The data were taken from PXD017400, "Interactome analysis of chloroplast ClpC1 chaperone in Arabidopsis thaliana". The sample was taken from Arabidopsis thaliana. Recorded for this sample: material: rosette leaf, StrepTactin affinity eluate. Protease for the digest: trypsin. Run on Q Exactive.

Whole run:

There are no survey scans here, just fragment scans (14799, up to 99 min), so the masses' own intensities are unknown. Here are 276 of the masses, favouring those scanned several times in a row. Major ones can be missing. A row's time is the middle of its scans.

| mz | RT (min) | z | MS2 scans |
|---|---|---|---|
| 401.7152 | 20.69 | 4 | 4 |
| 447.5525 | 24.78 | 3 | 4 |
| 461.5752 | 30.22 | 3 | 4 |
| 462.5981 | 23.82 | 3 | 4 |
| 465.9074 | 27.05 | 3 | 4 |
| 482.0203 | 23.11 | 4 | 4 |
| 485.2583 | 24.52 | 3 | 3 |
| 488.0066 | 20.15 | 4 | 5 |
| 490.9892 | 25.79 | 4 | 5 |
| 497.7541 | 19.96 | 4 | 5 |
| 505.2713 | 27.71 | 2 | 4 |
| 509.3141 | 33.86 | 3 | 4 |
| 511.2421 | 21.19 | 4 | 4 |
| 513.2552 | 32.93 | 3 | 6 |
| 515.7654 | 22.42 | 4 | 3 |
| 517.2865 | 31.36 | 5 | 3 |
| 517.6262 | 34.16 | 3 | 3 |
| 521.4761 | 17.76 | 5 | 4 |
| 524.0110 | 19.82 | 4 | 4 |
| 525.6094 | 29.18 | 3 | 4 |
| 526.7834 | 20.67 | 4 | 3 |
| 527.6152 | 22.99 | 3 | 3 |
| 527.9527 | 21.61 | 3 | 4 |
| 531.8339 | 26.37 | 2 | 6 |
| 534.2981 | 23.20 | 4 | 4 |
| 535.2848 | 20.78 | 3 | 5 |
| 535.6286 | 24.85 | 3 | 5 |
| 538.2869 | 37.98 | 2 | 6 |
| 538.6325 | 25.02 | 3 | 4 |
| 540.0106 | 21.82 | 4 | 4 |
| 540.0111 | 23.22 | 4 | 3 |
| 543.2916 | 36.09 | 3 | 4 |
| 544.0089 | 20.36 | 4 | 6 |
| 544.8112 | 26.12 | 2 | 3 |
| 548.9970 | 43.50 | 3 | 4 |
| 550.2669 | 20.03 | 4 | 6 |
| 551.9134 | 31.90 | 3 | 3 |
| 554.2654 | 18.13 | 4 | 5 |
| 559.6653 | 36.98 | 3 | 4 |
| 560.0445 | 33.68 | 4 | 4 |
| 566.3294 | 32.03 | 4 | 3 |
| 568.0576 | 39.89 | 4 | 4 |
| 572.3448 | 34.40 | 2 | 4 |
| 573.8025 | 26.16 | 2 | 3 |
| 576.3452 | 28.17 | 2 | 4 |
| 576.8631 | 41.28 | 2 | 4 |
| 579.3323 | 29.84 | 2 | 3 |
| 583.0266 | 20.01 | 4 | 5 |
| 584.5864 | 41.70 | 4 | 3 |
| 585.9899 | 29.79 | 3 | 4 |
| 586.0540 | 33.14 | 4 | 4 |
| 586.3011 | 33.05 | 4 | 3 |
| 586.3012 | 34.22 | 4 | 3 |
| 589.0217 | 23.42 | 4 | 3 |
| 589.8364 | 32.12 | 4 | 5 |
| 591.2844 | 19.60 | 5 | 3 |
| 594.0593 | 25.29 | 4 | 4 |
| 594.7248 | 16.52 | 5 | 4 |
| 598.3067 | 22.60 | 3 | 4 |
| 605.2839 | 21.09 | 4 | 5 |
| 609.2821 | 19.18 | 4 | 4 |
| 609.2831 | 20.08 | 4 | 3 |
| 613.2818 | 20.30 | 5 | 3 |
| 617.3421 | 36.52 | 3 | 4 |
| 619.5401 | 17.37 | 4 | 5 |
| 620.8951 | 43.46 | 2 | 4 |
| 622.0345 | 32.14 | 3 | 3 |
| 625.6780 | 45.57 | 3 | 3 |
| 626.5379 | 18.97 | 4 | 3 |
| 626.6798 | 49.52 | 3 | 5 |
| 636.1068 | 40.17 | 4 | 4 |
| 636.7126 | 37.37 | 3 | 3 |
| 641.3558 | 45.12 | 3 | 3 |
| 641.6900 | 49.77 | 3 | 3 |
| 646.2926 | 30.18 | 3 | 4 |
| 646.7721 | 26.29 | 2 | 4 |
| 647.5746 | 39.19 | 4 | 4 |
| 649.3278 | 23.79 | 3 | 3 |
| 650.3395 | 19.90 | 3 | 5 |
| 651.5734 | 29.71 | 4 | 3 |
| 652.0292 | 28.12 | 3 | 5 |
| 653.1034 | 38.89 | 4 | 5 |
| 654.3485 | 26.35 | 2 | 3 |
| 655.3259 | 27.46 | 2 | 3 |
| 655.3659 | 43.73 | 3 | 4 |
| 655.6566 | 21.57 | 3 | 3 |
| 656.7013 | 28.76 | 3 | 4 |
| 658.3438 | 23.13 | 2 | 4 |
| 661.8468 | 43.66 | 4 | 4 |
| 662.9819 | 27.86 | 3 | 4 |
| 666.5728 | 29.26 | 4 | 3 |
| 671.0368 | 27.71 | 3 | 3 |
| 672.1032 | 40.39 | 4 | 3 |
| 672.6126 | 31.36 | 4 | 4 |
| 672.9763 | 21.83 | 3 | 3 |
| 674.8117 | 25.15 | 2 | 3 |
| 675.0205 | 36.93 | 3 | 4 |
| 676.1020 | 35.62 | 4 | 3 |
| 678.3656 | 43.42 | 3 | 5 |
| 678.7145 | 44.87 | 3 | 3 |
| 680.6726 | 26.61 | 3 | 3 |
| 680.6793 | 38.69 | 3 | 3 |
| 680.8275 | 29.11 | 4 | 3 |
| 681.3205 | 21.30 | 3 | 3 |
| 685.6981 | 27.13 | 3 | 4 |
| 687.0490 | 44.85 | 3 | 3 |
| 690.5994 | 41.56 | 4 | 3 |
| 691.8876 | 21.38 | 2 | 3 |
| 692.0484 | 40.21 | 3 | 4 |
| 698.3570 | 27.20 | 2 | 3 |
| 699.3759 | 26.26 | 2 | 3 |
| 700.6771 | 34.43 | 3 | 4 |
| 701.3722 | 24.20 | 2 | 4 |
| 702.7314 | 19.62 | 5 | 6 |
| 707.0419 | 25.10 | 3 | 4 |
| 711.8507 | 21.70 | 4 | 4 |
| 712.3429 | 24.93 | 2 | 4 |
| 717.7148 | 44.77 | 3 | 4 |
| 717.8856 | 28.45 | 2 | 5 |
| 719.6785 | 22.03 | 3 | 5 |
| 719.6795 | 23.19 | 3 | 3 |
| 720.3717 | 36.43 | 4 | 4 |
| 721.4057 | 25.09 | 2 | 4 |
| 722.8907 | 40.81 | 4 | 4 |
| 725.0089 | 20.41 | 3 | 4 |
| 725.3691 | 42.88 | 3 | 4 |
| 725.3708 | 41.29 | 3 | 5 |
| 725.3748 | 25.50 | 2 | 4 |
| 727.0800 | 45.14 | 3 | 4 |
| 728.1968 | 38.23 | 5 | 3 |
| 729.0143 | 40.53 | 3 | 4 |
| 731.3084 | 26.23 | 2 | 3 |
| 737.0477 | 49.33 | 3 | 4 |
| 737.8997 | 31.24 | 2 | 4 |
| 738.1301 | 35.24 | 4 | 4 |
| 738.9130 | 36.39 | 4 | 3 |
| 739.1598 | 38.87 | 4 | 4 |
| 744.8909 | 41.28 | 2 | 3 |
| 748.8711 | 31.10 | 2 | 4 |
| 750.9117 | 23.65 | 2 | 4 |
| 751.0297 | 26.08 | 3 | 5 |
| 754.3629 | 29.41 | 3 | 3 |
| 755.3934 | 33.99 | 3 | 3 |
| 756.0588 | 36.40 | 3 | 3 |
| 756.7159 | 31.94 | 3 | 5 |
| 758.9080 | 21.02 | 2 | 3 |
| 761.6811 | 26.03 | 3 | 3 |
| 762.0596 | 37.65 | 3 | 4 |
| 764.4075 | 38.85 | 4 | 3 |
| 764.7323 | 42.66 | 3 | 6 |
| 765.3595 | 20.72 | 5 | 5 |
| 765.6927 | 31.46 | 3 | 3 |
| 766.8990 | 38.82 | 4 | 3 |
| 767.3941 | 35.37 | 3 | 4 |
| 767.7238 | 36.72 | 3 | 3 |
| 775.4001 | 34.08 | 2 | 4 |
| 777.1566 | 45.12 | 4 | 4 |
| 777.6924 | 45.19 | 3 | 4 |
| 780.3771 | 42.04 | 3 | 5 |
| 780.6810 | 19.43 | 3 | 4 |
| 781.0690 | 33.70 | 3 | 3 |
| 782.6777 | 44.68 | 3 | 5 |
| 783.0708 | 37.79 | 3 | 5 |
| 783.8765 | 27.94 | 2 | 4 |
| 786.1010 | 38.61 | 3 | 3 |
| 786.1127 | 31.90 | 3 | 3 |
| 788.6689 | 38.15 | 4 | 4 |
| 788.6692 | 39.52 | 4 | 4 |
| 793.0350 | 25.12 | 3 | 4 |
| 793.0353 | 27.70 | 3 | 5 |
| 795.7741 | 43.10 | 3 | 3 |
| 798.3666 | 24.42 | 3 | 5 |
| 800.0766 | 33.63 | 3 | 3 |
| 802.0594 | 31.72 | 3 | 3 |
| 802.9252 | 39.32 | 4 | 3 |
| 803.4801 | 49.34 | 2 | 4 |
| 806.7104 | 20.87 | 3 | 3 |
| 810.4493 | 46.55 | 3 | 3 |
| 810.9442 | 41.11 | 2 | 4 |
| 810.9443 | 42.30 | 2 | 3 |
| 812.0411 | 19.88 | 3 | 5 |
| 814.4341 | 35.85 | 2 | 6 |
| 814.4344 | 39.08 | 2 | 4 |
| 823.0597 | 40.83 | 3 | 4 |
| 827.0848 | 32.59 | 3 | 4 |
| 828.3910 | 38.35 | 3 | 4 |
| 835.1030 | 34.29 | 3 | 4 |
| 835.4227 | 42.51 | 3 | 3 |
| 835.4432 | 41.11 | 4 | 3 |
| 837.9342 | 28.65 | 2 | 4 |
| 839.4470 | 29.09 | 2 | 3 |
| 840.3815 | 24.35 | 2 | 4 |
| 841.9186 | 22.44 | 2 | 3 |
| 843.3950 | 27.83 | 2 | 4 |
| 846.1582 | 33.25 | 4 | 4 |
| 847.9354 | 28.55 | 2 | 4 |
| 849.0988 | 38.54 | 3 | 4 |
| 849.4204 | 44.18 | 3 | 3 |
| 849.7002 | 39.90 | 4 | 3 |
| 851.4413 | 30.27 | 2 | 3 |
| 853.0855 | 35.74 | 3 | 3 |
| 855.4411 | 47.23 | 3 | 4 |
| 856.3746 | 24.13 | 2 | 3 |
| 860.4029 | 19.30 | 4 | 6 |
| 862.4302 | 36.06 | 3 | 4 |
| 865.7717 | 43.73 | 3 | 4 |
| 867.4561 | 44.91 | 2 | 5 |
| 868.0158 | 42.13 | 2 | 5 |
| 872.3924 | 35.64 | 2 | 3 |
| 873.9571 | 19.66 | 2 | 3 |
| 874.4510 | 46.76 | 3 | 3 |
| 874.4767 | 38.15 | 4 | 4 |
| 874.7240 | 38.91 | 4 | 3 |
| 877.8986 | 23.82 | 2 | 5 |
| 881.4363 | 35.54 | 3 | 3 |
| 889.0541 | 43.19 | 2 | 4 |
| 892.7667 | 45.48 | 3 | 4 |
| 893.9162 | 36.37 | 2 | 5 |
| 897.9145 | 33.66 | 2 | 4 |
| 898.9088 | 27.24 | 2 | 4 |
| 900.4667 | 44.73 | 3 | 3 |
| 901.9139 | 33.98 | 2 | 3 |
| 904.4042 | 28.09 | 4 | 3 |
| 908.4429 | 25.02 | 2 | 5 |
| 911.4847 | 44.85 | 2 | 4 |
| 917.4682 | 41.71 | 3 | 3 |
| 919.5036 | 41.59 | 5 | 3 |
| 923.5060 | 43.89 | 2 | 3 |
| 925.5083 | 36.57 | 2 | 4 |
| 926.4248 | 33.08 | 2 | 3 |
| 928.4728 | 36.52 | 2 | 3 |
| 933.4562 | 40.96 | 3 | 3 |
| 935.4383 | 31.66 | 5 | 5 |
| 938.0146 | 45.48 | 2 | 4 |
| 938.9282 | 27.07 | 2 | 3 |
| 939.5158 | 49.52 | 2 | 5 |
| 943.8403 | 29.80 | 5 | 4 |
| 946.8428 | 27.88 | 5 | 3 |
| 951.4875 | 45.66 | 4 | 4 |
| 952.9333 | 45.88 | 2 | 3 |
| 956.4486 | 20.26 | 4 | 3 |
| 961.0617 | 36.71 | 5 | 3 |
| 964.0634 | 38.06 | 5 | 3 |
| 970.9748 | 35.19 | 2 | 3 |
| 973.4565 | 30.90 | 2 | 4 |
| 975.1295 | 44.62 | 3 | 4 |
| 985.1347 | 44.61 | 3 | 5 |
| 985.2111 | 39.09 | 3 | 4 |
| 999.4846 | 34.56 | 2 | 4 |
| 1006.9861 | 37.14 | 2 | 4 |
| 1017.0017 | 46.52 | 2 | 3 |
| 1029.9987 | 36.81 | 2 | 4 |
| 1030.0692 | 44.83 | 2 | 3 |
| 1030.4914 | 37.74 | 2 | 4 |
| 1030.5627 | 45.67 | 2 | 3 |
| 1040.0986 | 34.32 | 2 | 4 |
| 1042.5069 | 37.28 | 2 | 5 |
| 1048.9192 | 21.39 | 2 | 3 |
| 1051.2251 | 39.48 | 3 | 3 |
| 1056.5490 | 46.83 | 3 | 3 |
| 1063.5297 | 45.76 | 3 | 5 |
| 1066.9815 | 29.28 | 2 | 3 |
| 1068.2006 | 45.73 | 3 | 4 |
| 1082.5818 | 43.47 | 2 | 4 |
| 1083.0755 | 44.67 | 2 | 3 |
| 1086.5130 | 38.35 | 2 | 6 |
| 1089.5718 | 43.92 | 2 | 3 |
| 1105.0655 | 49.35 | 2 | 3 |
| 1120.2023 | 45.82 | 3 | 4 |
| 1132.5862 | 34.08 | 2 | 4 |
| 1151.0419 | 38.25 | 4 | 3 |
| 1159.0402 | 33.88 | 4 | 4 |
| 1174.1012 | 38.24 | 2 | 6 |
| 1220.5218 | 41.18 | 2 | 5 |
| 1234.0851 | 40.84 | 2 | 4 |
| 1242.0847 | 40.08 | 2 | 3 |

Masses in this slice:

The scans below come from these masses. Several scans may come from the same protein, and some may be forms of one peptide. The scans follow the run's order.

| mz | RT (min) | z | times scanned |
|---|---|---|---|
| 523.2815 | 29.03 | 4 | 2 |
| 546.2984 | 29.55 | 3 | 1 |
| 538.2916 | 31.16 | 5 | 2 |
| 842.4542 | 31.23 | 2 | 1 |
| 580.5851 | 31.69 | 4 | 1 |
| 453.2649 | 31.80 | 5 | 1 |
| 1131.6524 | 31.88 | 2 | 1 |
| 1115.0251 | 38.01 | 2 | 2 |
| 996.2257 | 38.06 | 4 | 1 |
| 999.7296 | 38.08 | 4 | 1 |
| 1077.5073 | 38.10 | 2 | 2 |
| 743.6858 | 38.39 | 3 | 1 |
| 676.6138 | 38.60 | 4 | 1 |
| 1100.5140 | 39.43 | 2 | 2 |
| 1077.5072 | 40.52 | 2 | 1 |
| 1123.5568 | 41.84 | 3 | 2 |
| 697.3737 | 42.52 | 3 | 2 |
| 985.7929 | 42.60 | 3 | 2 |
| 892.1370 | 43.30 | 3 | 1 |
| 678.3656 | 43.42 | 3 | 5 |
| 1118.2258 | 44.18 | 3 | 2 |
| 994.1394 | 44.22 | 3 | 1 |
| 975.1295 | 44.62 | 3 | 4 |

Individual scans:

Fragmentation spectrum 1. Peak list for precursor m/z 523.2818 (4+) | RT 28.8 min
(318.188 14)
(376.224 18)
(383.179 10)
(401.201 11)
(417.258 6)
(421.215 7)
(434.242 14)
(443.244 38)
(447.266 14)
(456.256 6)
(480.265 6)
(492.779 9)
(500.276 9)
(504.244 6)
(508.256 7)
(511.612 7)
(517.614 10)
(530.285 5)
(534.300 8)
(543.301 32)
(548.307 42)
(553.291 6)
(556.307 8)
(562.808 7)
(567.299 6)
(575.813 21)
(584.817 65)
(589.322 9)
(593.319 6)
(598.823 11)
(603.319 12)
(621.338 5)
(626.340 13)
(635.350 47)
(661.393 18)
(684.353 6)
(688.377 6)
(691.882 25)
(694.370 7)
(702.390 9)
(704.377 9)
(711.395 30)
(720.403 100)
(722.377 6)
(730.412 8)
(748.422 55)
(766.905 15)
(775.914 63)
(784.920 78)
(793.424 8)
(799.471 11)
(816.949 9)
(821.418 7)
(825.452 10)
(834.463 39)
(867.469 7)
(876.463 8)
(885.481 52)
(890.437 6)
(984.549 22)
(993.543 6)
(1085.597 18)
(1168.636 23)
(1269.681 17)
Fragment ions:
mz,ion
376.22,y(3) +TQK
548.31,y(5) +TA
661.39,y(6) +I
748.42,y(7) +S
885.48,y(8) +H
443.24,y(8)^2
984.55,y(9) +V
492.78,y(9)^2
1085.60,y(10) +T
543.30,y(10)^2
417.26,b(4)
603.32,b(5) +E(cam)
730.41,y(7)-H2O
867.47,y(8)-H2O
434.24,y(8)-H2O^2
534.30,y(10)-H2O^2
1168.64,y(11)-H2O
584.82,y(11)-H2O^2
Peptide matches:
* FGIVE(cam)GLMTTVHSITATQK (prob. 40%)
* FGIVEGLM(cam)TTVHSITATQK (prob. 30%)
The peaks do not settle the modification site.
Source protein: Glyceraldehyde-3-phosphate dehydrogenase GAPC2, cytosolic (GAPC2, Q9FX54) (or a close relative), if the peptide is right

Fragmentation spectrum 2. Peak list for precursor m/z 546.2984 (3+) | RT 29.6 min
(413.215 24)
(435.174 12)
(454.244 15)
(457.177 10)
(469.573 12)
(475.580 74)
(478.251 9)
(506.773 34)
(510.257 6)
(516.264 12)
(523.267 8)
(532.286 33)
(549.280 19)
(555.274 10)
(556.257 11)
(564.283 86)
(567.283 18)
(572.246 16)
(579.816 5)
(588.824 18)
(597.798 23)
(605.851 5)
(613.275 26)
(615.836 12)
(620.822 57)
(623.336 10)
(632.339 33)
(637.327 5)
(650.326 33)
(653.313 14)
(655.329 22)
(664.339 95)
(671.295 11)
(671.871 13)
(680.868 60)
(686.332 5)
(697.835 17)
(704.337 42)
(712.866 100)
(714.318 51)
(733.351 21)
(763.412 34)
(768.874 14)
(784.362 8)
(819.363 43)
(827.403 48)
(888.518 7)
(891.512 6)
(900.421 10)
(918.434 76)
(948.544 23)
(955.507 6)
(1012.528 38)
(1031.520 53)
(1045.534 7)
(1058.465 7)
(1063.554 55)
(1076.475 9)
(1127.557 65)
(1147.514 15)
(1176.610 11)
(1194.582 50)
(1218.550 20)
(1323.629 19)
Fragment ions:
mz,ion
556.26,y(4)
613.28,y(5) +G
714.32,y(6) +T
827.40,y(7) +L
955.51,y(8) +K
478.25,y(8)^2
1012.53,y(9) +G
506.77,y(9)^2
1127.56,y(10) +N(deam)
564.28,y(10)^2
620.82,y(11)^2 +L
664.34,y(12)^2 +S
712.87,y(13)^2 +P
475.58,y(13)^3
549.28,y(5)-CH4SO
650.33,y(6)-CH4SO
763.41,y(7)-CH4SO
891.51,y(8)-CH4SO
1063.55,y(10)-CH4SO
532.29,y(10)-CH4SO^2
555.27,y(10)-H2O^2
588.82,y(11)-CH4SO^2
632.34,y(12)-CH4SO^2
655.33,y(12)-H2O^2
680.87,y(13)-CH4SO^2
Peptide matches:
* VLPSLN(deam)GKLTGM(ox)SFR (prob. 99%)
Source protein: Glyceraldehyde-3-phosphate dehydrogenase GAPC2, cytosolic (GAPC2, Q9FX54)

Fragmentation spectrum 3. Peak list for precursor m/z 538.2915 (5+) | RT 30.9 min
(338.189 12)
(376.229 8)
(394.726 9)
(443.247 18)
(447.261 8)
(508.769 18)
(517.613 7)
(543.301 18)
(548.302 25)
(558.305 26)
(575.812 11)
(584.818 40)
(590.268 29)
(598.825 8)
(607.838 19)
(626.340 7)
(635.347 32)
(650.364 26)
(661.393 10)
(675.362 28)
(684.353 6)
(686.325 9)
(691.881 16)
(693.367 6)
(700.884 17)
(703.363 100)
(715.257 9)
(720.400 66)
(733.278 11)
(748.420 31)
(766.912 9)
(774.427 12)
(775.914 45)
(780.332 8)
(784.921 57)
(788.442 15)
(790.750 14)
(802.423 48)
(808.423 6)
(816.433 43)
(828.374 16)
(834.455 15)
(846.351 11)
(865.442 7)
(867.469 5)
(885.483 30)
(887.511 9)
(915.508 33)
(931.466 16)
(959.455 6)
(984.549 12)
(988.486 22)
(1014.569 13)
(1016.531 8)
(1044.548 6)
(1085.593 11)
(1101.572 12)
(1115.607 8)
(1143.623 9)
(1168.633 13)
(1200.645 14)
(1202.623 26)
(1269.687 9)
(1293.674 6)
Fragment ions: nothing assigned
Peptide matches: no reliable match

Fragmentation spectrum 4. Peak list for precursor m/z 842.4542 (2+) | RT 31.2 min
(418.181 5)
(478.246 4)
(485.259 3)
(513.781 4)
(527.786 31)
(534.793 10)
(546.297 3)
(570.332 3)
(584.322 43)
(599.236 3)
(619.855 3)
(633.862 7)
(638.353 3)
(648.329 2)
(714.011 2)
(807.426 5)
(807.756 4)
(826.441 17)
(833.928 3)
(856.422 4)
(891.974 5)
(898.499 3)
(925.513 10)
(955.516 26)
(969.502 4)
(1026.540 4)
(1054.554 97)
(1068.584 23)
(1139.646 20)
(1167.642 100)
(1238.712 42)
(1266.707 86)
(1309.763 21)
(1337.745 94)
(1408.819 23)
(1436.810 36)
Fragment ions:
mz,ion
826.44,b(7)
925.51,b(8) +V
1054.55,b(9) +E
527.79,b(9)^2
1167.64,b(10) +L
584.32,b(10)^2
1266.71,b(11) +V
633.86,b(11)^2
1337.75,b(12) +A
1436.81,b(13) +V
1139.65,a(10)
1238.71,a(11)
1408.82,a(13)
833.93,p-NH3^2
Peptide matches:
* VVLQRDDVELVAVND (prob. 99%)
Source protein: Glyceraldehyde-3-phosphate dehydrogenase GAPC2, cytosolic (GAPC2, Q9FX54) (or a close relative)

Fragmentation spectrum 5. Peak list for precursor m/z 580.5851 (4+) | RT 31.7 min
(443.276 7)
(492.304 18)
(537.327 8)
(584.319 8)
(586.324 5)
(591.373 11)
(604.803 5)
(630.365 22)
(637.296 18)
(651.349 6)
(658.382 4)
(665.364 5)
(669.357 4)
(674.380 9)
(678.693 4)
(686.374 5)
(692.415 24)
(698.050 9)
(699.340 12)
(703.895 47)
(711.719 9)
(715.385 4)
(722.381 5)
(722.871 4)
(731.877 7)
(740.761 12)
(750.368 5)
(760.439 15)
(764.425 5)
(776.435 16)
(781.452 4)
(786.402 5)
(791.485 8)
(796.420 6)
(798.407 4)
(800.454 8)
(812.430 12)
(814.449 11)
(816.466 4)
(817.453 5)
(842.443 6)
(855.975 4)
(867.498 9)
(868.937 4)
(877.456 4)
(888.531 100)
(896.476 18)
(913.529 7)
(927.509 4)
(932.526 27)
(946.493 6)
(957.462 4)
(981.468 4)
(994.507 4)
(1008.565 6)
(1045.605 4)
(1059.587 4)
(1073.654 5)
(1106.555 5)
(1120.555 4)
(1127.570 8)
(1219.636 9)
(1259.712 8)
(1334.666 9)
Fragment ions:
mz,ion
591.37,y(5)
692.42,y(6) +T
791.49,y(7) +V
888.53,y(8) +P
1073.65,y(9) +K(cam)
537.33,y(9)^2
1259.71,y(11) +GE
630.37,y(11)^2
703.90,y(12)^2 +F
760.44,y(13)^2 +L
867.50,y(15)^2 +TL
698.05,y(18)^3 +DDK
740.76,y(19)^3 +K
586.32,b(5)
800.45,b(7) +TL
913.53,b(8) +L
814.45,b(14)^2
669.36,b(6)-H2O
855.98,b(15)-H2O^2
Peptide matches:
* VKDDKTLLFGEK(cam)PVTVFGIR (prob. 90%)
Source protein: Glyceraldehyde-3-phosphate dehydrogenase GAPC2, cytosolic (GAPC2, Q9FX54)

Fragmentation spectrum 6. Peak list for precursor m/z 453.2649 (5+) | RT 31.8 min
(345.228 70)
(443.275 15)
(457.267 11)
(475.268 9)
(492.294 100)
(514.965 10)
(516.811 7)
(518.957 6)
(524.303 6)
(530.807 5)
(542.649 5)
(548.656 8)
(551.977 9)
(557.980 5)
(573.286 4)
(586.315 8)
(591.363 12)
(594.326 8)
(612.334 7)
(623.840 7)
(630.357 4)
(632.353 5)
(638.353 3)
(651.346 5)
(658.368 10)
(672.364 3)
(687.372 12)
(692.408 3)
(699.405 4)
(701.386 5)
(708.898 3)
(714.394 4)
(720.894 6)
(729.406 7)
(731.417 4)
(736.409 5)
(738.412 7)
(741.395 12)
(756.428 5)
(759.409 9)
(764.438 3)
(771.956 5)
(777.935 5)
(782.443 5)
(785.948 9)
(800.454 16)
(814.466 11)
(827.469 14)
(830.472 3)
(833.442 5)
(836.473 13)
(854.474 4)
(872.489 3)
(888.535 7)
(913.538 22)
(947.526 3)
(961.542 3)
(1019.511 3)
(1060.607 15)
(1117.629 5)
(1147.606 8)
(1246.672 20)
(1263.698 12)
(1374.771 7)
Against scan 5, the neutral mass is about 57.02 Da lighter. Shared peaks include scan 5's b(5), b(7), b(8), y(5), y(6) and y(8). Shifted by that mass, divided by the ion's charge: scan 5's b(14)^2 to 785.95.
Fragment ions:
mz,ion
345.23,y(3) +GIR
492.29,y(4) +F
591.36,y(5) +V
692.41,y(6) +T
888.54,y(8) +PV
586.32,b(5)
687.37,b(6) +T
800.45,b(7) +L
913.54,b(8) +L
457.27,b(8)^2
1060.61,b(9) +F
530.81,b(9)^2
1117.63,b(10) +G
1246.67,b(11) +E
623.84,b(11)^2
1374.77,b(12) +K
736.41,b(13)^2 +P
785.95,b(14)^2 +V
524.30,b(14)^3
836.47,b(15)^2 +T
557.98,b(15)^3
475.27,y(4)-NH3
830.47,y(15)-NH3^2
782.44,b(7)-H2O
827.47,b(15)-H2O^2
Peptide matches:
* VKDDKTLLFGEKPVTVFGIR (prob. 99%)
Source protein: Glyceraldehyde-3-phosphate dehydrogenase GAPC2, cytosolic (GAPC2, Q9FX54)

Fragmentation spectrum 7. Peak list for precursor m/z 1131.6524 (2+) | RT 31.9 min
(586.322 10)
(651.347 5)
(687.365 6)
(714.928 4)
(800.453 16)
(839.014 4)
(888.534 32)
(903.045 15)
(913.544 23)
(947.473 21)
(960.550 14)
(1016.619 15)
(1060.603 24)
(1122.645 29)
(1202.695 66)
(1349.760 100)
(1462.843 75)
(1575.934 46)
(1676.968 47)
The same neutral mass as scan 6, in a different charge state and at about the same time. The peaks in common include that scan's b(5), b(6), b(7), b(8), b(9) and y(8).
Fragment ions:
mz,ion
888.53,y(8)
1016.62,y(9) +K
1202.70,y(11) +GE
1349.76,y(12) +F
1462.84,y(13) +L
1575.93,y(14) +L
1676.97,y(15) +T
903.05,y(16)^2 +K
960.55,y(17)^2 +D
586.32,b(5)
687.37,b(6) +T
800.45,b(7) +L
913.54,b(8) +L
1060.60,b(9) +F
1122.65,p-H2O^2
Peptide matches:
* VKDDKTLLFGEKPVTVFGIR (prob. 90%)
Source protein: Glyceraldehyde-3-phosphate dehydrogenase GAPC2, cytosolic (GAPC2, Q9FX54)

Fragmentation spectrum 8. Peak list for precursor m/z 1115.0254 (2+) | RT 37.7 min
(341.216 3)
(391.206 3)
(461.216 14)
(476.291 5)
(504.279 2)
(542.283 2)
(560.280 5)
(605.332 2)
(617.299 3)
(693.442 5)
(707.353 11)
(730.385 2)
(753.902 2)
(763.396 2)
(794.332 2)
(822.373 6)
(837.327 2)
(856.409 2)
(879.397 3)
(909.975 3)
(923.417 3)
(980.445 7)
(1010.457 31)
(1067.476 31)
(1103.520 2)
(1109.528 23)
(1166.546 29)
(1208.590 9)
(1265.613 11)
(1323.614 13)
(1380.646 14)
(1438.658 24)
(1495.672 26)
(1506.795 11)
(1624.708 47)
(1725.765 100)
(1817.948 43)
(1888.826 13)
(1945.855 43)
Fragment ions:
mz,ion
461.22,y(4)
560.28,y(5) +V
707.35,y(6) +F
879.40,y(7) +D(cam)
980.45,y(8) +T
1067.48,y(9) +S
1166.55,y(10) +V
1265.61,y(11) +V
1380.65,y(12) +D
1495.67,y(13) +D
1624.71,y(14) +E
1725.77,y(15) +T
1888.83,y(16) +Y
1945.86,y(17) +G
341.22,b(4)
504.28,b(5) +Y
605.33,b(6) +T
476.29,a(5)
Peptide matches:
* GILGYTEDDVVSTD(cam)FVGDNR (prob. 50%)
* GILGYTEDD(cam)VVSTDFVGDNR (prob. 10%)
* GILGYTED(cam)DVVSTDFVGDNR (prob. 5%)
* GILGYTE(cam)DDVVSTDFVGDNR (prob. 5%)
The peaks do not settle the modification site.
Source protein: Glyceraldehyde-3-phosphate dehydrogenase GAPC2, cytosolic (GAPC2, Q9FX54) (or a close relative), if the peptide is right

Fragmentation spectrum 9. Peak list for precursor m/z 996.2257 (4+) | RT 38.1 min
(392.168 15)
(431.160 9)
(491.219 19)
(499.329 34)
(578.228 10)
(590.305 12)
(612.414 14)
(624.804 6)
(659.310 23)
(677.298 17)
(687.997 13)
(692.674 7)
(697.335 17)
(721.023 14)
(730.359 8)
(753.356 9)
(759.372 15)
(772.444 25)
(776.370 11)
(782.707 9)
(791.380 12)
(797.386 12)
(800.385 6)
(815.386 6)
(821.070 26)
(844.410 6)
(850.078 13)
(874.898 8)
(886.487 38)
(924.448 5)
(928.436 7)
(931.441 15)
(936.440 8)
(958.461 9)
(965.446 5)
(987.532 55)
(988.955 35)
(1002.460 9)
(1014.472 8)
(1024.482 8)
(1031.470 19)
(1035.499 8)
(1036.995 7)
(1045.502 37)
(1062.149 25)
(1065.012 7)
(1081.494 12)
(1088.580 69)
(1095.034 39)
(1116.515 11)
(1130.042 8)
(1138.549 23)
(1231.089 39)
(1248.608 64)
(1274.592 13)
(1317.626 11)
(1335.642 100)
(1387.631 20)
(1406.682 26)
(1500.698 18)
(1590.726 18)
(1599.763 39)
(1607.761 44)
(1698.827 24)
Fragment ions:
mz,ion
499.33,y(5)
612.41,y(6) +L
772.44,y(7) +C(cam)
886.49,y(8) +N
987.53,y(9) +T
1088.58,y(10) +T
1248.61,y(11) +C(cam)
624.80,y(11)^2
1335.64,y(12) +S
1406.68,y(13) +A
1607.76,y(15) +SN
936.44,y(25)^3
431.16,b(4)
578.23,b(5) +F
677.30,b(6) +V
776.37,b(7) +V
1024.48,b(18)^2
1138.55,b(20)^2 +DI
965.45,b(26)^3
1317.63,y(12)-H2O
659.31,y(12)-H2O^2
1590.73,y(15)-NH3
815.39,b(8)-H2O
392.17,int. PM(ox)F
590.31,int. PM(ox)FVV
Peptide matches:
* DAPM(ox)FVVGVNEHEYKSDLDIVSNASC(cam)TTNC(cam)LAPLAK (prob. 90%)
Source protein: Glyceraldehyde-3-phosphate dehydrogenase GAPC2, cytosolic (GAPC2, Q9FX54) (or a close relative)

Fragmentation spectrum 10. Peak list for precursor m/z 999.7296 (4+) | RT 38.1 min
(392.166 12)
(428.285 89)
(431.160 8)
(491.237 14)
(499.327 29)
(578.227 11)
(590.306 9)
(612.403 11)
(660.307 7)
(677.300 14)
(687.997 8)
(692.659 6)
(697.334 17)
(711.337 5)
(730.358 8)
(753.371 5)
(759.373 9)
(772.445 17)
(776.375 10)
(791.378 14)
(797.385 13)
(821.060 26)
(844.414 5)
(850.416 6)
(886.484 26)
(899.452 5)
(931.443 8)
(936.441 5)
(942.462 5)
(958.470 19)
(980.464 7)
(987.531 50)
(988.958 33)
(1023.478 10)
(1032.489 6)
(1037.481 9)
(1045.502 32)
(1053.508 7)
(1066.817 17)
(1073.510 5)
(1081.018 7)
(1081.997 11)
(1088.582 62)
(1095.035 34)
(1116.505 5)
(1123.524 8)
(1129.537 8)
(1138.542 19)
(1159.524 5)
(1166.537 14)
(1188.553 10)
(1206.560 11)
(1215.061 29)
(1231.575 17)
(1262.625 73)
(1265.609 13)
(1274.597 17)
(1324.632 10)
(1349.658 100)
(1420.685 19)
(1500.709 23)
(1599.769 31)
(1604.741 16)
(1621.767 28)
Against scan 9, this peptide measures about 14.02 Da heavier. The peaks in common include that scan's b(7), b(20)^2, y(5), y(6), y(7), y(8), y(9) and y(10). Shifted by that mass: that scan's y(11) to 1262.63, y(12) to 1349.66, y(13) to 1420.69, y(15) to 1621.77.
Fragment ions:
mz,ion
428.29,y(4)
499.33,y(5) +A
612.40,y(6) +L
772.45,y(7) +C(cam)
886.48,y(8) +N
987.53,y(9) +T
1088.58,y(10) +T
1262.63,y(11) +C(pam)
1349.66,y(12) +S
1420.69,y(13) +A
1621.77,y(15) +SN
431.16,b(4)
578.23,b(5) +F
677.30,b(6) +V
776.38,b(7) +V
1082.00,b(19)^2
1138.54,b(20)^2 +I
1231.58,b(22)^2 +VS
1037.48,b(28)^3
1166.54,b(31)^3 +NC(cam)L
759.37,y(14)-NH3^2
1604.74,y(15)-NH3
1123.52,y(21)-H2O^2
1129.54,b(20)-H2O^2
392.17,int. PM(ox)F
491.24,int. PM(ox)FV
590.31,int. PM(ox)FVV
Peptide matches:
* DAPM(ox)FVVGVNEHEYKSDLDIVSNASC(pam)TTNC(cam)LAPLAK (prob. 90%)
Source protein: Glyceraldehyde-3-phosphate dehydrogenase GAPC2, cytosolic (GAPC2, Q9FX54) (or a close relative)

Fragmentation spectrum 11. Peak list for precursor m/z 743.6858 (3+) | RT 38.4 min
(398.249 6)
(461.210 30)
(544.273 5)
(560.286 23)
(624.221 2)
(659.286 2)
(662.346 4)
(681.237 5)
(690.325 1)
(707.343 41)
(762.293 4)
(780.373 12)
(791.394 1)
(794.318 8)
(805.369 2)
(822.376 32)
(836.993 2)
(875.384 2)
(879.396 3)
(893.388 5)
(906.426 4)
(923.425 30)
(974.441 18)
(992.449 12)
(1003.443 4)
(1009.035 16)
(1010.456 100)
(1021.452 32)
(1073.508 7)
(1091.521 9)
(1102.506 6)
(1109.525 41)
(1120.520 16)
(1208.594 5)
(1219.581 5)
Fragment ions:
mz,ion
461.21,y(4)
560.29,y(5) +V
707.34,y(6) +F
822.38,y(7) +D
923.43,y(8) +T
1010.46,y(9) +S
1109.53,y(10) +V
1208.59,y(11) +V
662.35,b(6)
791.39,b(7) +E
906.43,b(8) +D
1021.45,b(9) +D
1120.52,b(10) +V
1219.58,b(11) +V
690.33,y(6)-NH3
992.45,y(9)-H2O
1091.52,y(10)-H2O
1003.44,b(9)-H2O
1102.51,b(10)-H2O
Peptide matches:
* (cam)-GILGYTEDDVVSTDFVGDNR (prob. 30%)
* GILGYTE(cam)DDVVSTDFVGDNR (prob. 10%)
The peaks do not settle the modification site.
Source protein: Glyceraldehyde-3-phosphate dehydrogenase GAPC2, cytosolic (GAPC2, Q9FX54) (or a close relative), if the peptide is right

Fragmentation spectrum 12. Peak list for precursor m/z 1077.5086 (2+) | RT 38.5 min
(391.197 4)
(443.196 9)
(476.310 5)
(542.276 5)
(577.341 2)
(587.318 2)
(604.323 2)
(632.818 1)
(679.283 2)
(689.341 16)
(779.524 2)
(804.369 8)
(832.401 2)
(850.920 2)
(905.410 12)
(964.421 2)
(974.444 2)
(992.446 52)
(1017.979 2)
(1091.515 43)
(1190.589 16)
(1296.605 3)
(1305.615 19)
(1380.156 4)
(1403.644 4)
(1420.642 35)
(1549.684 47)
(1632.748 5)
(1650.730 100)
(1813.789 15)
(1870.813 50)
Fragment ions:
mz,ion
443.20,y(4)
542.28,y(5) +V
689.34,y(6) +F
804.37,y(7) +D
905.41,y(8) +T
992.45,y(9) +S
1091.52,y(10) +V
1190.59,y(11) +V
1305.62,y(12) +D
1420.64,y(13) +D
1549.68,y(14) +E
1650.73,y(15) +T
1813.79,y(16) +Y
1870.81,y(17) +G
964.42,b(9)
974.44,y(9)-H2O
587.32,b(6)-H2O
Peptide matches:
* GILGYTEDDVVSTDFVGD(-h2o)NR (prob. 85%)
Source protein: Glyceraldehyde-3-phosphate dehydrogenase GAPC2, cytosolic (GAPC2, Q9FX54) (or a close relative)

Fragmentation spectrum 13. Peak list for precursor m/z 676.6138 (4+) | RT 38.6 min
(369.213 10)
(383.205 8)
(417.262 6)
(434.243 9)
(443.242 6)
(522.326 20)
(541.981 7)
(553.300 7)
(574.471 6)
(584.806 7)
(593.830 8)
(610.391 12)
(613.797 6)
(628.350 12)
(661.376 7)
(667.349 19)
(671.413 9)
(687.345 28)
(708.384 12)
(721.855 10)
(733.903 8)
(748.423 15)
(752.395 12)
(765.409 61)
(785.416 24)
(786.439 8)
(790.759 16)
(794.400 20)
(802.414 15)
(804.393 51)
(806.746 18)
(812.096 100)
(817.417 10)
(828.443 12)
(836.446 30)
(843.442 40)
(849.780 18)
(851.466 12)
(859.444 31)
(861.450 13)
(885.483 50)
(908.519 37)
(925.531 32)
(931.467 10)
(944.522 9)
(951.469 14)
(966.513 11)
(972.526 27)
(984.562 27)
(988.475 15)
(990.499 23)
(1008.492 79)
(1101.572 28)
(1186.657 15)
Fragment ions:
mz,ion
661.38,y(6)
748.42,y(7) +S
885.48,y(8) +H
443.24,y(8)^2
984.56,y(9) +V
1186.66,y(11) +TT
593.83,y(11)^2
667.35,y(12)^2 +M(ox)
752.40,y(14)^2 +GL
812.10,y(22)^3
849.78,y(23)^3 +I
802.41,b(6)
859.44,b(7) +G
972.53,b(8) +I
434.24,y(8)-H2O^2
Peptide matches:
* (cam)-VINDRFGIVEGLM(ox)TTVHSITATQK (prob. 40%)
* VIND(cam)RFGIVEGLM(ox)TTVHSITATQK (prob. 35%)
The peaks do not settle the modification site.
Source protein: Glyceraldehyde-3-phosphate dehydrogenase GAPC2, cytosolic (GAPC2, Q9FX54) (or a close relative), if the peptide is right

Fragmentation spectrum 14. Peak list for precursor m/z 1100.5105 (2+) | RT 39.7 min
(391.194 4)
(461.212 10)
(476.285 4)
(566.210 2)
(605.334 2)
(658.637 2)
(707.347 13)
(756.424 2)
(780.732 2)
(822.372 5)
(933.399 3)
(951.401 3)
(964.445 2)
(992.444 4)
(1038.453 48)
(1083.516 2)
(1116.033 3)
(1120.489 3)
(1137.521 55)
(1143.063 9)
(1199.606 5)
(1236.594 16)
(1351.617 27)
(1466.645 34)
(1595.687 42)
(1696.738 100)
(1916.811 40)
Relative to scan 12, this peptide measures about 46.00 Da heavier. Moved by the same mass: scan 12's y(9) to 1038.45, y(10) to 1137.52, y(11) to 1236.59, y(12) to 1351.62, y(13) to 1466.65.
Fragment ions:
mz,ion
461.21,y(4)
707.35,y(6) +FV
822.37,y(7) +D
1038.45,y(9) +ST(fo)
1137.52,y(10) +V
1236.59,y(11) +V
1351.62,y(12) +D
1466.65,y(13) +D
1595.69,y(14) +E
1696.74,y(15) +T
1916.81,y(17) +GY
605.33,b(6)
933.40,y(8)-H2O
1120.49,y(10)-NH3
Peptide matches:
* GILGYTEDDVVST(fo)DFVGDNR (prob. 55%)
* GILGYTEDDVVS(fo)TDFVGDNR (prob. 35%)
The peaks do not settle the modification site.
Source protein: Glyceraldehyde-3-phosphate dehydrogenase GAPC2, cytosolic (GAPC2, Q9FX54) (or a close relative)

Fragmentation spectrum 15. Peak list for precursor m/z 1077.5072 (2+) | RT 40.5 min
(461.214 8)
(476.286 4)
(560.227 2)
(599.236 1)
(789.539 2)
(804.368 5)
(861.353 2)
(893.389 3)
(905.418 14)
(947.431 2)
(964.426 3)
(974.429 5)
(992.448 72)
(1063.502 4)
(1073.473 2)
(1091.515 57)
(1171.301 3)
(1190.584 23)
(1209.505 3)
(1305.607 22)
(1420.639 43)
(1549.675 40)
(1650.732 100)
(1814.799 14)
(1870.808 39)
The same precursor as scan 12, but 2 min later. A modification may sit on another residue here, which would move the fragments between the two sites. Shared peaks include that scan's y(9), y(10), y(11), y(12), y(13), y(14), y(15) and y(17).
Fragment ions:
mz,ion
461.21,y(4)
804.37,y(7) +D(-h2o)FV
905.42,y(8) +T
992.45,y(9) +S
1091.52,y(10) +V
1190.58,y(11) +V
1305.61,y(12) +D
1420.64,y(13) +D
1549.68,y(14) +E
1650.73,y(15) +T
1870.81,y(17) +GY
964.43,b(9)
1063.50,b(10) +V
974.43,y(9)-H2O
Peptide matches:
* GILGYTEDDVVSTD(-h2o)FVGDNR (prob. 80%)
Source protein: Glyceraldehyde-3-phosphate dehydrogenase GAPC2, cytosolic (GAPC2, Q9FX54) (or a close relative), if the peptide is right

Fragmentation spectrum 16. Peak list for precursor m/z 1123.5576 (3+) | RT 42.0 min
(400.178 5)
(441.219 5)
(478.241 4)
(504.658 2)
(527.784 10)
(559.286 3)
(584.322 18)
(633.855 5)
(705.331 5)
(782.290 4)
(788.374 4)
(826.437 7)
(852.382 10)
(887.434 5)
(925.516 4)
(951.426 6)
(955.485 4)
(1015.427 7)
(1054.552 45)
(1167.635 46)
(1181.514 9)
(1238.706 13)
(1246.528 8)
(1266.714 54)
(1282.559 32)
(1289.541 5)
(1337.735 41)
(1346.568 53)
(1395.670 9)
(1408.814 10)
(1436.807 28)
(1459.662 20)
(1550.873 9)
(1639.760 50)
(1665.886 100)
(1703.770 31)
Relative to scan 4, the neutral mass is about 1684.76 Da heavier. Shared peaks include scan 4's b(9), b(9)^2, b(10), b(10)^2, b(11), b(11)^2, b(12) and b(13).
Fragment ions:
mz,ion
441.22,y(3) +M(ox)FK
705.33,y(5) +TY
1015.43,y(7) +YM(ox)
1346.57,y(10) +TTE
1459.66,y(11) +I
1703.77,y(13) +PF
852.38,y(13)^2
826.44,b(7)
925.52,b(8) +V
1054.55,b(9) +E
527.78,b(9)^2
1167.64,b(10) +L
584.32,b(10)^2
1266.71,b(11) +V
633.86,b(11)^2
1337.74,b(12) +A
1436.81,b(13) +V
1550.87,b(14) +N
1665.89,b(15) +D
951.43,y(7)-CH4SO
1181.51,y(9)-CH4SO
1282.56,y(10)-CH4SO
1238.71,a(11)
1408.81,a(13)
Peptide matches:
* VVLQRDDVELVAVNDPFITTEYM(ox)TYM(ox)FK (prob. 99%)
Source protein: Glyceraldehyde-3-phosphate dehydrogenase GAPC2, cytosolic (GAPC2, Q9FX54) (or a close relative)

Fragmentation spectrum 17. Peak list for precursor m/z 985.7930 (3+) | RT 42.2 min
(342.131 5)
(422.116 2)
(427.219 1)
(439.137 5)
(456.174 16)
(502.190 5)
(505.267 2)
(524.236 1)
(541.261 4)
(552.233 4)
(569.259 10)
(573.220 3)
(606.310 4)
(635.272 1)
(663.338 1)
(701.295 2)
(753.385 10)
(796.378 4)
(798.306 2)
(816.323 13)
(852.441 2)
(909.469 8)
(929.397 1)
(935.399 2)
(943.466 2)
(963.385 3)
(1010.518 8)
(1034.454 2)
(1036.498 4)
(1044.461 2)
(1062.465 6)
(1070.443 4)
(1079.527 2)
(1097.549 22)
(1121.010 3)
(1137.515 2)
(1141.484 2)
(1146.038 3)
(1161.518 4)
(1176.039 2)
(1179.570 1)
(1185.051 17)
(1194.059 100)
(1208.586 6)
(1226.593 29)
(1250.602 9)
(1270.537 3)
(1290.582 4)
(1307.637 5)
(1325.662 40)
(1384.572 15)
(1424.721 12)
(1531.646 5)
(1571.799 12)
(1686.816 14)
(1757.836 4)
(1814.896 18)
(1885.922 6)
Fragment ions:
mz,ion
505.27,y(4)
606.31,y(5) +T
753.39,y(6) +F
852.44,y(7) +V
909.47,y(8) +G
1010.52,y(9) +T
1097.55,y(10) +S
1226.59,y(11) +E
1325.66,y(12) +V
663.34,y(12)^2
1424.72,y(13) +V
1571.80,y(14) +F
1686.82,y(15) +D
1814.90,y(17) +GA
1885.92,y(18) +A
943.47,y(18)^2
1036.50,y(20)^2 +GE
1194.06,y(22)^2 +PW(diox)
1250.60,y(23)^2 +I
456.17,b(4)
569.26,b(5) +I
1070.44,b(9)
1141.48,b(10) +A
1384.57,b(13) +GAD
1531.65,b(14) +F
1208.59,y(11)-H2O
1307.64,y(12)-H2O
1185.05,y(22)-H2O^2
552.23,b(5)-NH3
541.26,a(5)
342.13,int. PED
Peptide matches:
* NPEDIPW(diox)GEAGADFVVESTGVFTDKDK (prob. 85%)
Source protein: Glyceraldehyde-3-phosphate dehydrogenase GAPC2, cytosolic (GAPC2, Q9FX54)

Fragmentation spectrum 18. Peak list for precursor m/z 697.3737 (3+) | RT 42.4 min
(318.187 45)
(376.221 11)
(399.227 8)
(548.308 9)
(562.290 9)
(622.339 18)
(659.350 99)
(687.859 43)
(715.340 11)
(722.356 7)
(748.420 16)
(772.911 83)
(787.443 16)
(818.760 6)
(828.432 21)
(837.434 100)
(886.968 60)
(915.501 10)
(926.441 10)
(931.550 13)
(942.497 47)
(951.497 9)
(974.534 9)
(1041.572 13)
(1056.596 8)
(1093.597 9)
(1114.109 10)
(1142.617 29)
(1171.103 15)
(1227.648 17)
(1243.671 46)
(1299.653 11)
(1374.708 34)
Fragment ions:
mz,ion
376.22,y(3) +TQK
548.31,y(5) +TA
748.42,y(7) +SI
942.50,y(8) +H(cam)
1041.57,y(9) +V
1142.62,y(10) +T
1243.67,y(11) +T
622.34,y(11)^2
1374.71,y(12) +M
687.86,y(12)^2
772.91,y(14)^2 +GL
837.43,y(15)^2 +E
886.97,y(16)^2 +V
828.43,y(15)-H2O^2
399.23,int. GIVE
Peptide matches:
* FGIVEGLMTTVH(cam)SITATQK (prob. 90%)
Source protein: Glyceraldehyde-3-phosphate dehydrogenase GAPC2, cytosolic (GAPC2, Q9FX54) (or a close relative)

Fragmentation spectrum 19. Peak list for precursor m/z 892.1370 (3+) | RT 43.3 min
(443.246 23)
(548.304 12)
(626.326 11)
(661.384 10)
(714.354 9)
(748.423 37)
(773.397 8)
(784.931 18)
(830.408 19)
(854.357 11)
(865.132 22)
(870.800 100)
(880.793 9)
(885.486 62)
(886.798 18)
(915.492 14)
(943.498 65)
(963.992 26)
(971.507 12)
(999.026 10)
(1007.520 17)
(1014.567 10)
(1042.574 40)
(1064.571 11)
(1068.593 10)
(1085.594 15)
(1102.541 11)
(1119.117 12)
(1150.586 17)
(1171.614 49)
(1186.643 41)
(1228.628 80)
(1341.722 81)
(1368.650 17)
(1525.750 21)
Fragment ions:
mz,ion
548.30,y(5)
661.38,y(6) +I
748.42,y(7) +S
885.49,y(8) +H
443.25,y(8)^2
1085.59,y(10) +TV
1186.64,y(11) +T
626.33,b(5)
773.40,b(6) +F
830.41,b(7) +G
943.50,b(8) +I
1042.57,b(9) +V
1171.61,b(10) +E
1228.63,b(11) +G
1341.72,b(12) +L
963.99,b(17)^2
1007.52,b(18)^2 +S
870.80,p-CH4SO^3
Peptide matches:
* (fo)-VINDRFGIVEGLM(ox)TTVHSITATQK (prob. 85%)
Source protein: Glyceraldehyde-3-phosphate dehydrogenase GAPC2, cytosolic (GAPC2, Q9FX54) (or a close relative)

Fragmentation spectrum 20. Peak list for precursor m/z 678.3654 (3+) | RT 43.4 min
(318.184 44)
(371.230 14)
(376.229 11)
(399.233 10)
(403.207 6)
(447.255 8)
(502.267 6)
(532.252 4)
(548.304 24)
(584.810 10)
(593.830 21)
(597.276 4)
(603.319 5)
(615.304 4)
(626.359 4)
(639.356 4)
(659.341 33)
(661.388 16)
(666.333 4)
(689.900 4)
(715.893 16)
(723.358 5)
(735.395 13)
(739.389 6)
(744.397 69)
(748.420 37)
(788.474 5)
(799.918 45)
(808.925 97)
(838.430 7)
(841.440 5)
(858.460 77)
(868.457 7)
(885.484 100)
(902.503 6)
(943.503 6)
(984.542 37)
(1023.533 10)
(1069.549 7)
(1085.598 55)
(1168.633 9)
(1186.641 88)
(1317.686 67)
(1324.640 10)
Relative to scan 18, the neutral mass is about 57.02 Da lighter. The peaks in common include scan 18's y(5) and y(7). Shifted by that mass, divided by the ion's charge: scan 18's y(8) to 885.48, y(9) to 984.54, y(10) to 1085.60, y(11) to 1186.64, y(11)^2 to 593.83.
Fragment ions:
mz,ion
447.26,y(4)
548.30,y(5) +T
661.39,y(6) +I
748.42,y(7) +S
885.48,y(8) +H
984.54,y(9) +V
1085.60,y(10) +T
1186.64,y(11) +T
593.83,y(11)^2
1317.69,y(12) +M
659.34,y(12)^2
715.89,y(13)^2 +L
744.40,y(14)^2 +G
808.93,y(15)^2 +E
858.46,y(16)^2 +V
943.50,y(18)^2 +GI
318.18,b(3) +FGI
603.32,b(6) +VEG
868.46,y(8)-NH3
1168.63,y(11)-H2O
584.81,y(11)-H2O^2
735.40,y(14)-H2O^2
799.92,y(15)-H2O^2
399.23,b(4)-H2O
Peptide matches:
* FGIVEGLMTTVHSITATQK (prob. 99%)
Source protein: Glyceraldehyde-3-phosphate dehydrogenase GAPC2, cytosolic (GAPC2, Q9FX54) (or a close relative)

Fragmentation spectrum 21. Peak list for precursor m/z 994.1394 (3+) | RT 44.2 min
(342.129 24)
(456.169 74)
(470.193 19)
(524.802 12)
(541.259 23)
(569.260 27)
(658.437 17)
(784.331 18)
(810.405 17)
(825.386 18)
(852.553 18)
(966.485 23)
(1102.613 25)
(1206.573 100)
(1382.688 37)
Fragment ions:
mz,ion
810.41,y(6)
966.49,y(8) +GV
1382.69,y(12)
1206.57,y(22)^2
456.17,b(4)
569.26,b(5) +I
342.13,int. PED
Peptide matches:
* NPEDIPWGEAGADFVVESTGVFTDK(cam)DK (prob. 25%)
* NPEDIPWGEAGADFVVESTGVFTD(cam)KDK (prob. 5%)
* NPEDIPWGEAGADFVVESTGVFTDKD(cam)K (prob. 5%)
The peaks do not settle the modification site.
Source protein: Glyceraldehyde-3-phosphate dehydrogenase GAPC2, cytosolic (GAPC2, Q9FX54), if the peptide is right

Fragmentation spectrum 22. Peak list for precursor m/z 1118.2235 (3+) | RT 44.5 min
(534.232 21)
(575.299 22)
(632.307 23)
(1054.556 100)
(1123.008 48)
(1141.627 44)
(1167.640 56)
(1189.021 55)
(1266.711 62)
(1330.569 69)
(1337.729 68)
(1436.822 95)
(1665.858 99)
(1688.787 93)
Relative to scan 16, the neutral mass is about 16.00 Da lighter. Shared peaks include that scan's b(9), b(10), b(11), b(12), b(13) and b(15). Shifted by that mass: scan 16's y(10) to 1330.57.
Fragment ions:
mz,ion
1330.57,y(10)
1054.56,b(9)
1167.64,b(10) +L
1266.71,b(11) +V
1337.73,b(12) +A
1436.82,b(13) +V
1665.86,b(15) +ND
Peptide matches:
* VVLQRDDVELVAVNDPFITTEYM(ox)TYMFK (prob. 55%)
* VVLQRDDVELVAVNDPFITTEYMTYM(ox)FK (prob. 35%)
The peaks do not settle the modification site.
Source protein: Glyceraldehyde-3-phosphate dehydrogenase GAPC2, cytosolic (GAPC2, Q9FX54) (or a close relative)

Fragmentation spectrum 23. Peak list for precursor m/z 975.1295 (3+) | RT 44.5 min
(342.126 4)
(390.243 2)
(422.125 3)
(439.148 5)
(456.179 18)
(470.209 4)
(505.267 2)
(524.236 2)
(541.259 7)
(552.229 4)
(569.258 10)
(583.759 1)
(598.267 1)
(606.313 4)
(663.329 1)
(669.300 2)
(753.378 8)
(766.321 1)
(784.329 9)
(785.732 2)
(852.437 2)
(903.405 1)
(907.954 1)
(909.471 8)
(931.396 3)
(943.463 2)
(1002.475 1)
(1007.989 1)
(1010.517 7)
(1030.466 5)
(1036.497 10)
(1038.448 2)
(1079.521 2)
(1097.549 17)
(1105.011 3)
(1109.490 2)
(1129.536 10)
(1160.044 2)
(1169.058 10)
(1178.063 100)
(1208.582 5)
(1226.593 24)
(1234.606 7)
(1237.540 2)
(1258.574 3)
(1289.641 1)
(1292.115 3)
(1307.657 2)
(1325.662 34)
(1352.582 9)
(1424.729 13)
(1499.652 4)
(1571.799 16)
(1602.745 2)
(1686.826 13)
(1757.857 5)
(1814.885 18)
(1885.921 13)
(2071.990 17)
Relative to scan 17, this peptide measures about 31.99 Da lighter. The peaks in common include that scan's y(12)^2, y(13), y(14), y(15), y(17), y(18), y(18)^2 and y(20)^2. Shifted by that mass, divided by the ion's charge: that scan's b(9) to 1038.45, b(10) to 1109.49, b(13) to 1352.58, b(14) to 1499.65, y(22)^2 to 1178.06.
Fragment ions:
mz,ion
505.27,y(4)
606.31,y(5) +T
753.38,y(6) +F
909.47,y(8) +GV
1010.52,y(9) +T
1097.55,y(10) +S
1226.59,y(11) +E
1325.66,y(12) +V
663.33,y(12)^2
1424.73,y(13) +V
1571.80,y(14) +F
1686.83,y(15) +D
1757.86,y(16) +A
1814.89,y(17) +G
907.95,y(17)^2
1885.92,y(18) +A
943.46,y(18)^2
1007.99,y(19)^2 +E
2071.99,y(20) +G
1036.50,y(20)^2
1129.54,y(21)^2 +W
1178.06,y(22)^2 +P
1234.61,y(23)^2 +I
1292.12,y(24)^2 +D
456.18,b(4)
569.26,b(5) +I
1038.45,b(9)
1109.49,b(10) +A
1237.54,b(12) +GA
1352.58,b(13) +D
1499.65,b(14) +F
1208.58,y(11)-H2O
1307.66,y(12)-H2O
1169.06,y(22)-H2O^2
439.15,b(4)-NH3
552.23,b(5)-NH3
541.26,a(5)
598.27,int. PWGEAG
Peptide matches:
* NPEDIPWGEAGADFVVESTGVFTDKDK (prob. 99%)
Source protein: Glyceraldehyde-3-phosphate dehydrogenase GAPC2, cytosolic (GAPC2, Q9FX54)

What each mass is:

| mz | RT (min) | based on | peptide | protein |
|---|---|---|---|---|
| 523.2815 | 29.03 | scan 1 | FGIVE(cam)GLMTTVHSITATQK (only a guess) | GAPC2 (or a close relative), if the peptide is right |
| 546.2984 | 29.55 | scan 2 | VLPSLN(deam)GKLTGM(ox)SFR | GAPC2 |
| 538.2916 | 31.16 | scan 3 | unknown | - |
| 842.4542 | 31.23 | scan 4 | VVLQRDDVELVAVND | GAPC2 (or a close relative) |
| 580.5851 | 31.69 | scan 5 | VKDDKTLLFGEK(cam)PVTVFGIR | GAPC2 |
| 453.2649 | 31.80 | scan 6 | VKDDKTLLFGEKPVTVFGIR | GAPC2 |
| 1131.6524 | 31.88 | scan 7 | VKDDKTLLFGEKPVTVFGIR | GAPC2 |
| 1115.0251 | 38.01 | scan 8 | GILGYTEDDVVSTD(cam)FVGDNR (only a guess) | GAPC2 (or a close relative), if the peptide is right |
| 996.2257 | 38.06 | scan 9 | DAPM(ox)FVVGVNEHEYKSDLDIVSNASC(cam)TTNC(cam)LAPLAK | GAPC2 (or a close relative) |
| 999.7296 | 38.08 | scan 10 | DAPM(ox)FVVGVNEHEYKSDLDIVSNASC(pam)TTNC(cam)LAPLAK | GAPC2 (or a close relative) |
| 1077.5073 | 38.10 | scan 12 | GILGYTEDDVVSTDFVGD(-h2o)NR | GAPC2 (or a close relative) |
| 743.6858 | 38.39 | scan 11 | (cam)-GILGYTEDDVVSTDFVGDNR (only a guess) | GAPC2 (or a close relative), if the peptide is right |
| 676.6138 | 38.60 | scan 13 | (cam)-VINDRFGIVEGLM(ox)TTVHSITATQK (only a guess) | GAPC2 (or a close relative), if the peptide is right |
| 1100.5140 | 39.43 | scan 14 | GILGYTEDDVVST(fo)DFVGDNR (site uncertain) | GAPC2 (or a close relative) |
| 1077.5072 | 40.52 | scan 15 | GILGYTEDDVVSTD(-h2o)FVGDNR (uncertain) | GAPC2 (or a close relative), if the peptide is right |
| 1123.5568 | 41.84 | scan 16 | VVLQRDDVELVAVNDPFITTEYM(ox)TYM(ox)FK | GAPC2 (or a close relative) |
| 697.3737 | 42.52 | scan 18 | FGIVEGLMTTVH(cam)SITATQK | GAPC2 (or a close relative) |
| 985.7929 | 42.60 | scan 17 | NPEDIPW(diox)GEAGADFVVESTGVFTDKDK | GAPC2 |
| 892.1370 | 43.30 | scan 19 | (fo)-VINDRFGIVEGLM(ox)TTVHSITATQK | GAPC2 (or a close relative) |
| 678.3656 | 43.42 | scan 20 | FGIVEGLMTTVHSITATQK | GAPC2 (or a close relative) |
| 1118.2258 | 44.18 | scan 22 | VVLQRDDVELVAVNDPFITTEYM(ox)TYMFK (site uncertain) | GAPC2 (or a close relative) |
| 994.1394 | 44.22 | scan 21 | NPEDIPWGEAGADFVVESTGVFTDK(cam)DK (only a guess) | GAPC2, if the peptide is right |
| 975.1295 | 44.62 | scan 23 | NPEDIPWGEAGADFVVESTGVFTDKDK | GAPC2 |

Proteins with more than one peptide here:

- Scans 2, 4, 5, 6, 7, 9, 10, 12, 14, 16, 17, 18, 19, 20, 22 and 23: 9 peptides of Glyceraldehyde-3-phosphate dehydrogenase GAPC2, cytosolic (GAPC2, Q9FX54). These scans cover residues 23-50, 65-111, 131-190, 224-238 and 276-295 of its 338 residues. 6 of the peptides could also come from a close relative. Scans 1, 8, 11, 13, 15 and 21 may belong here too.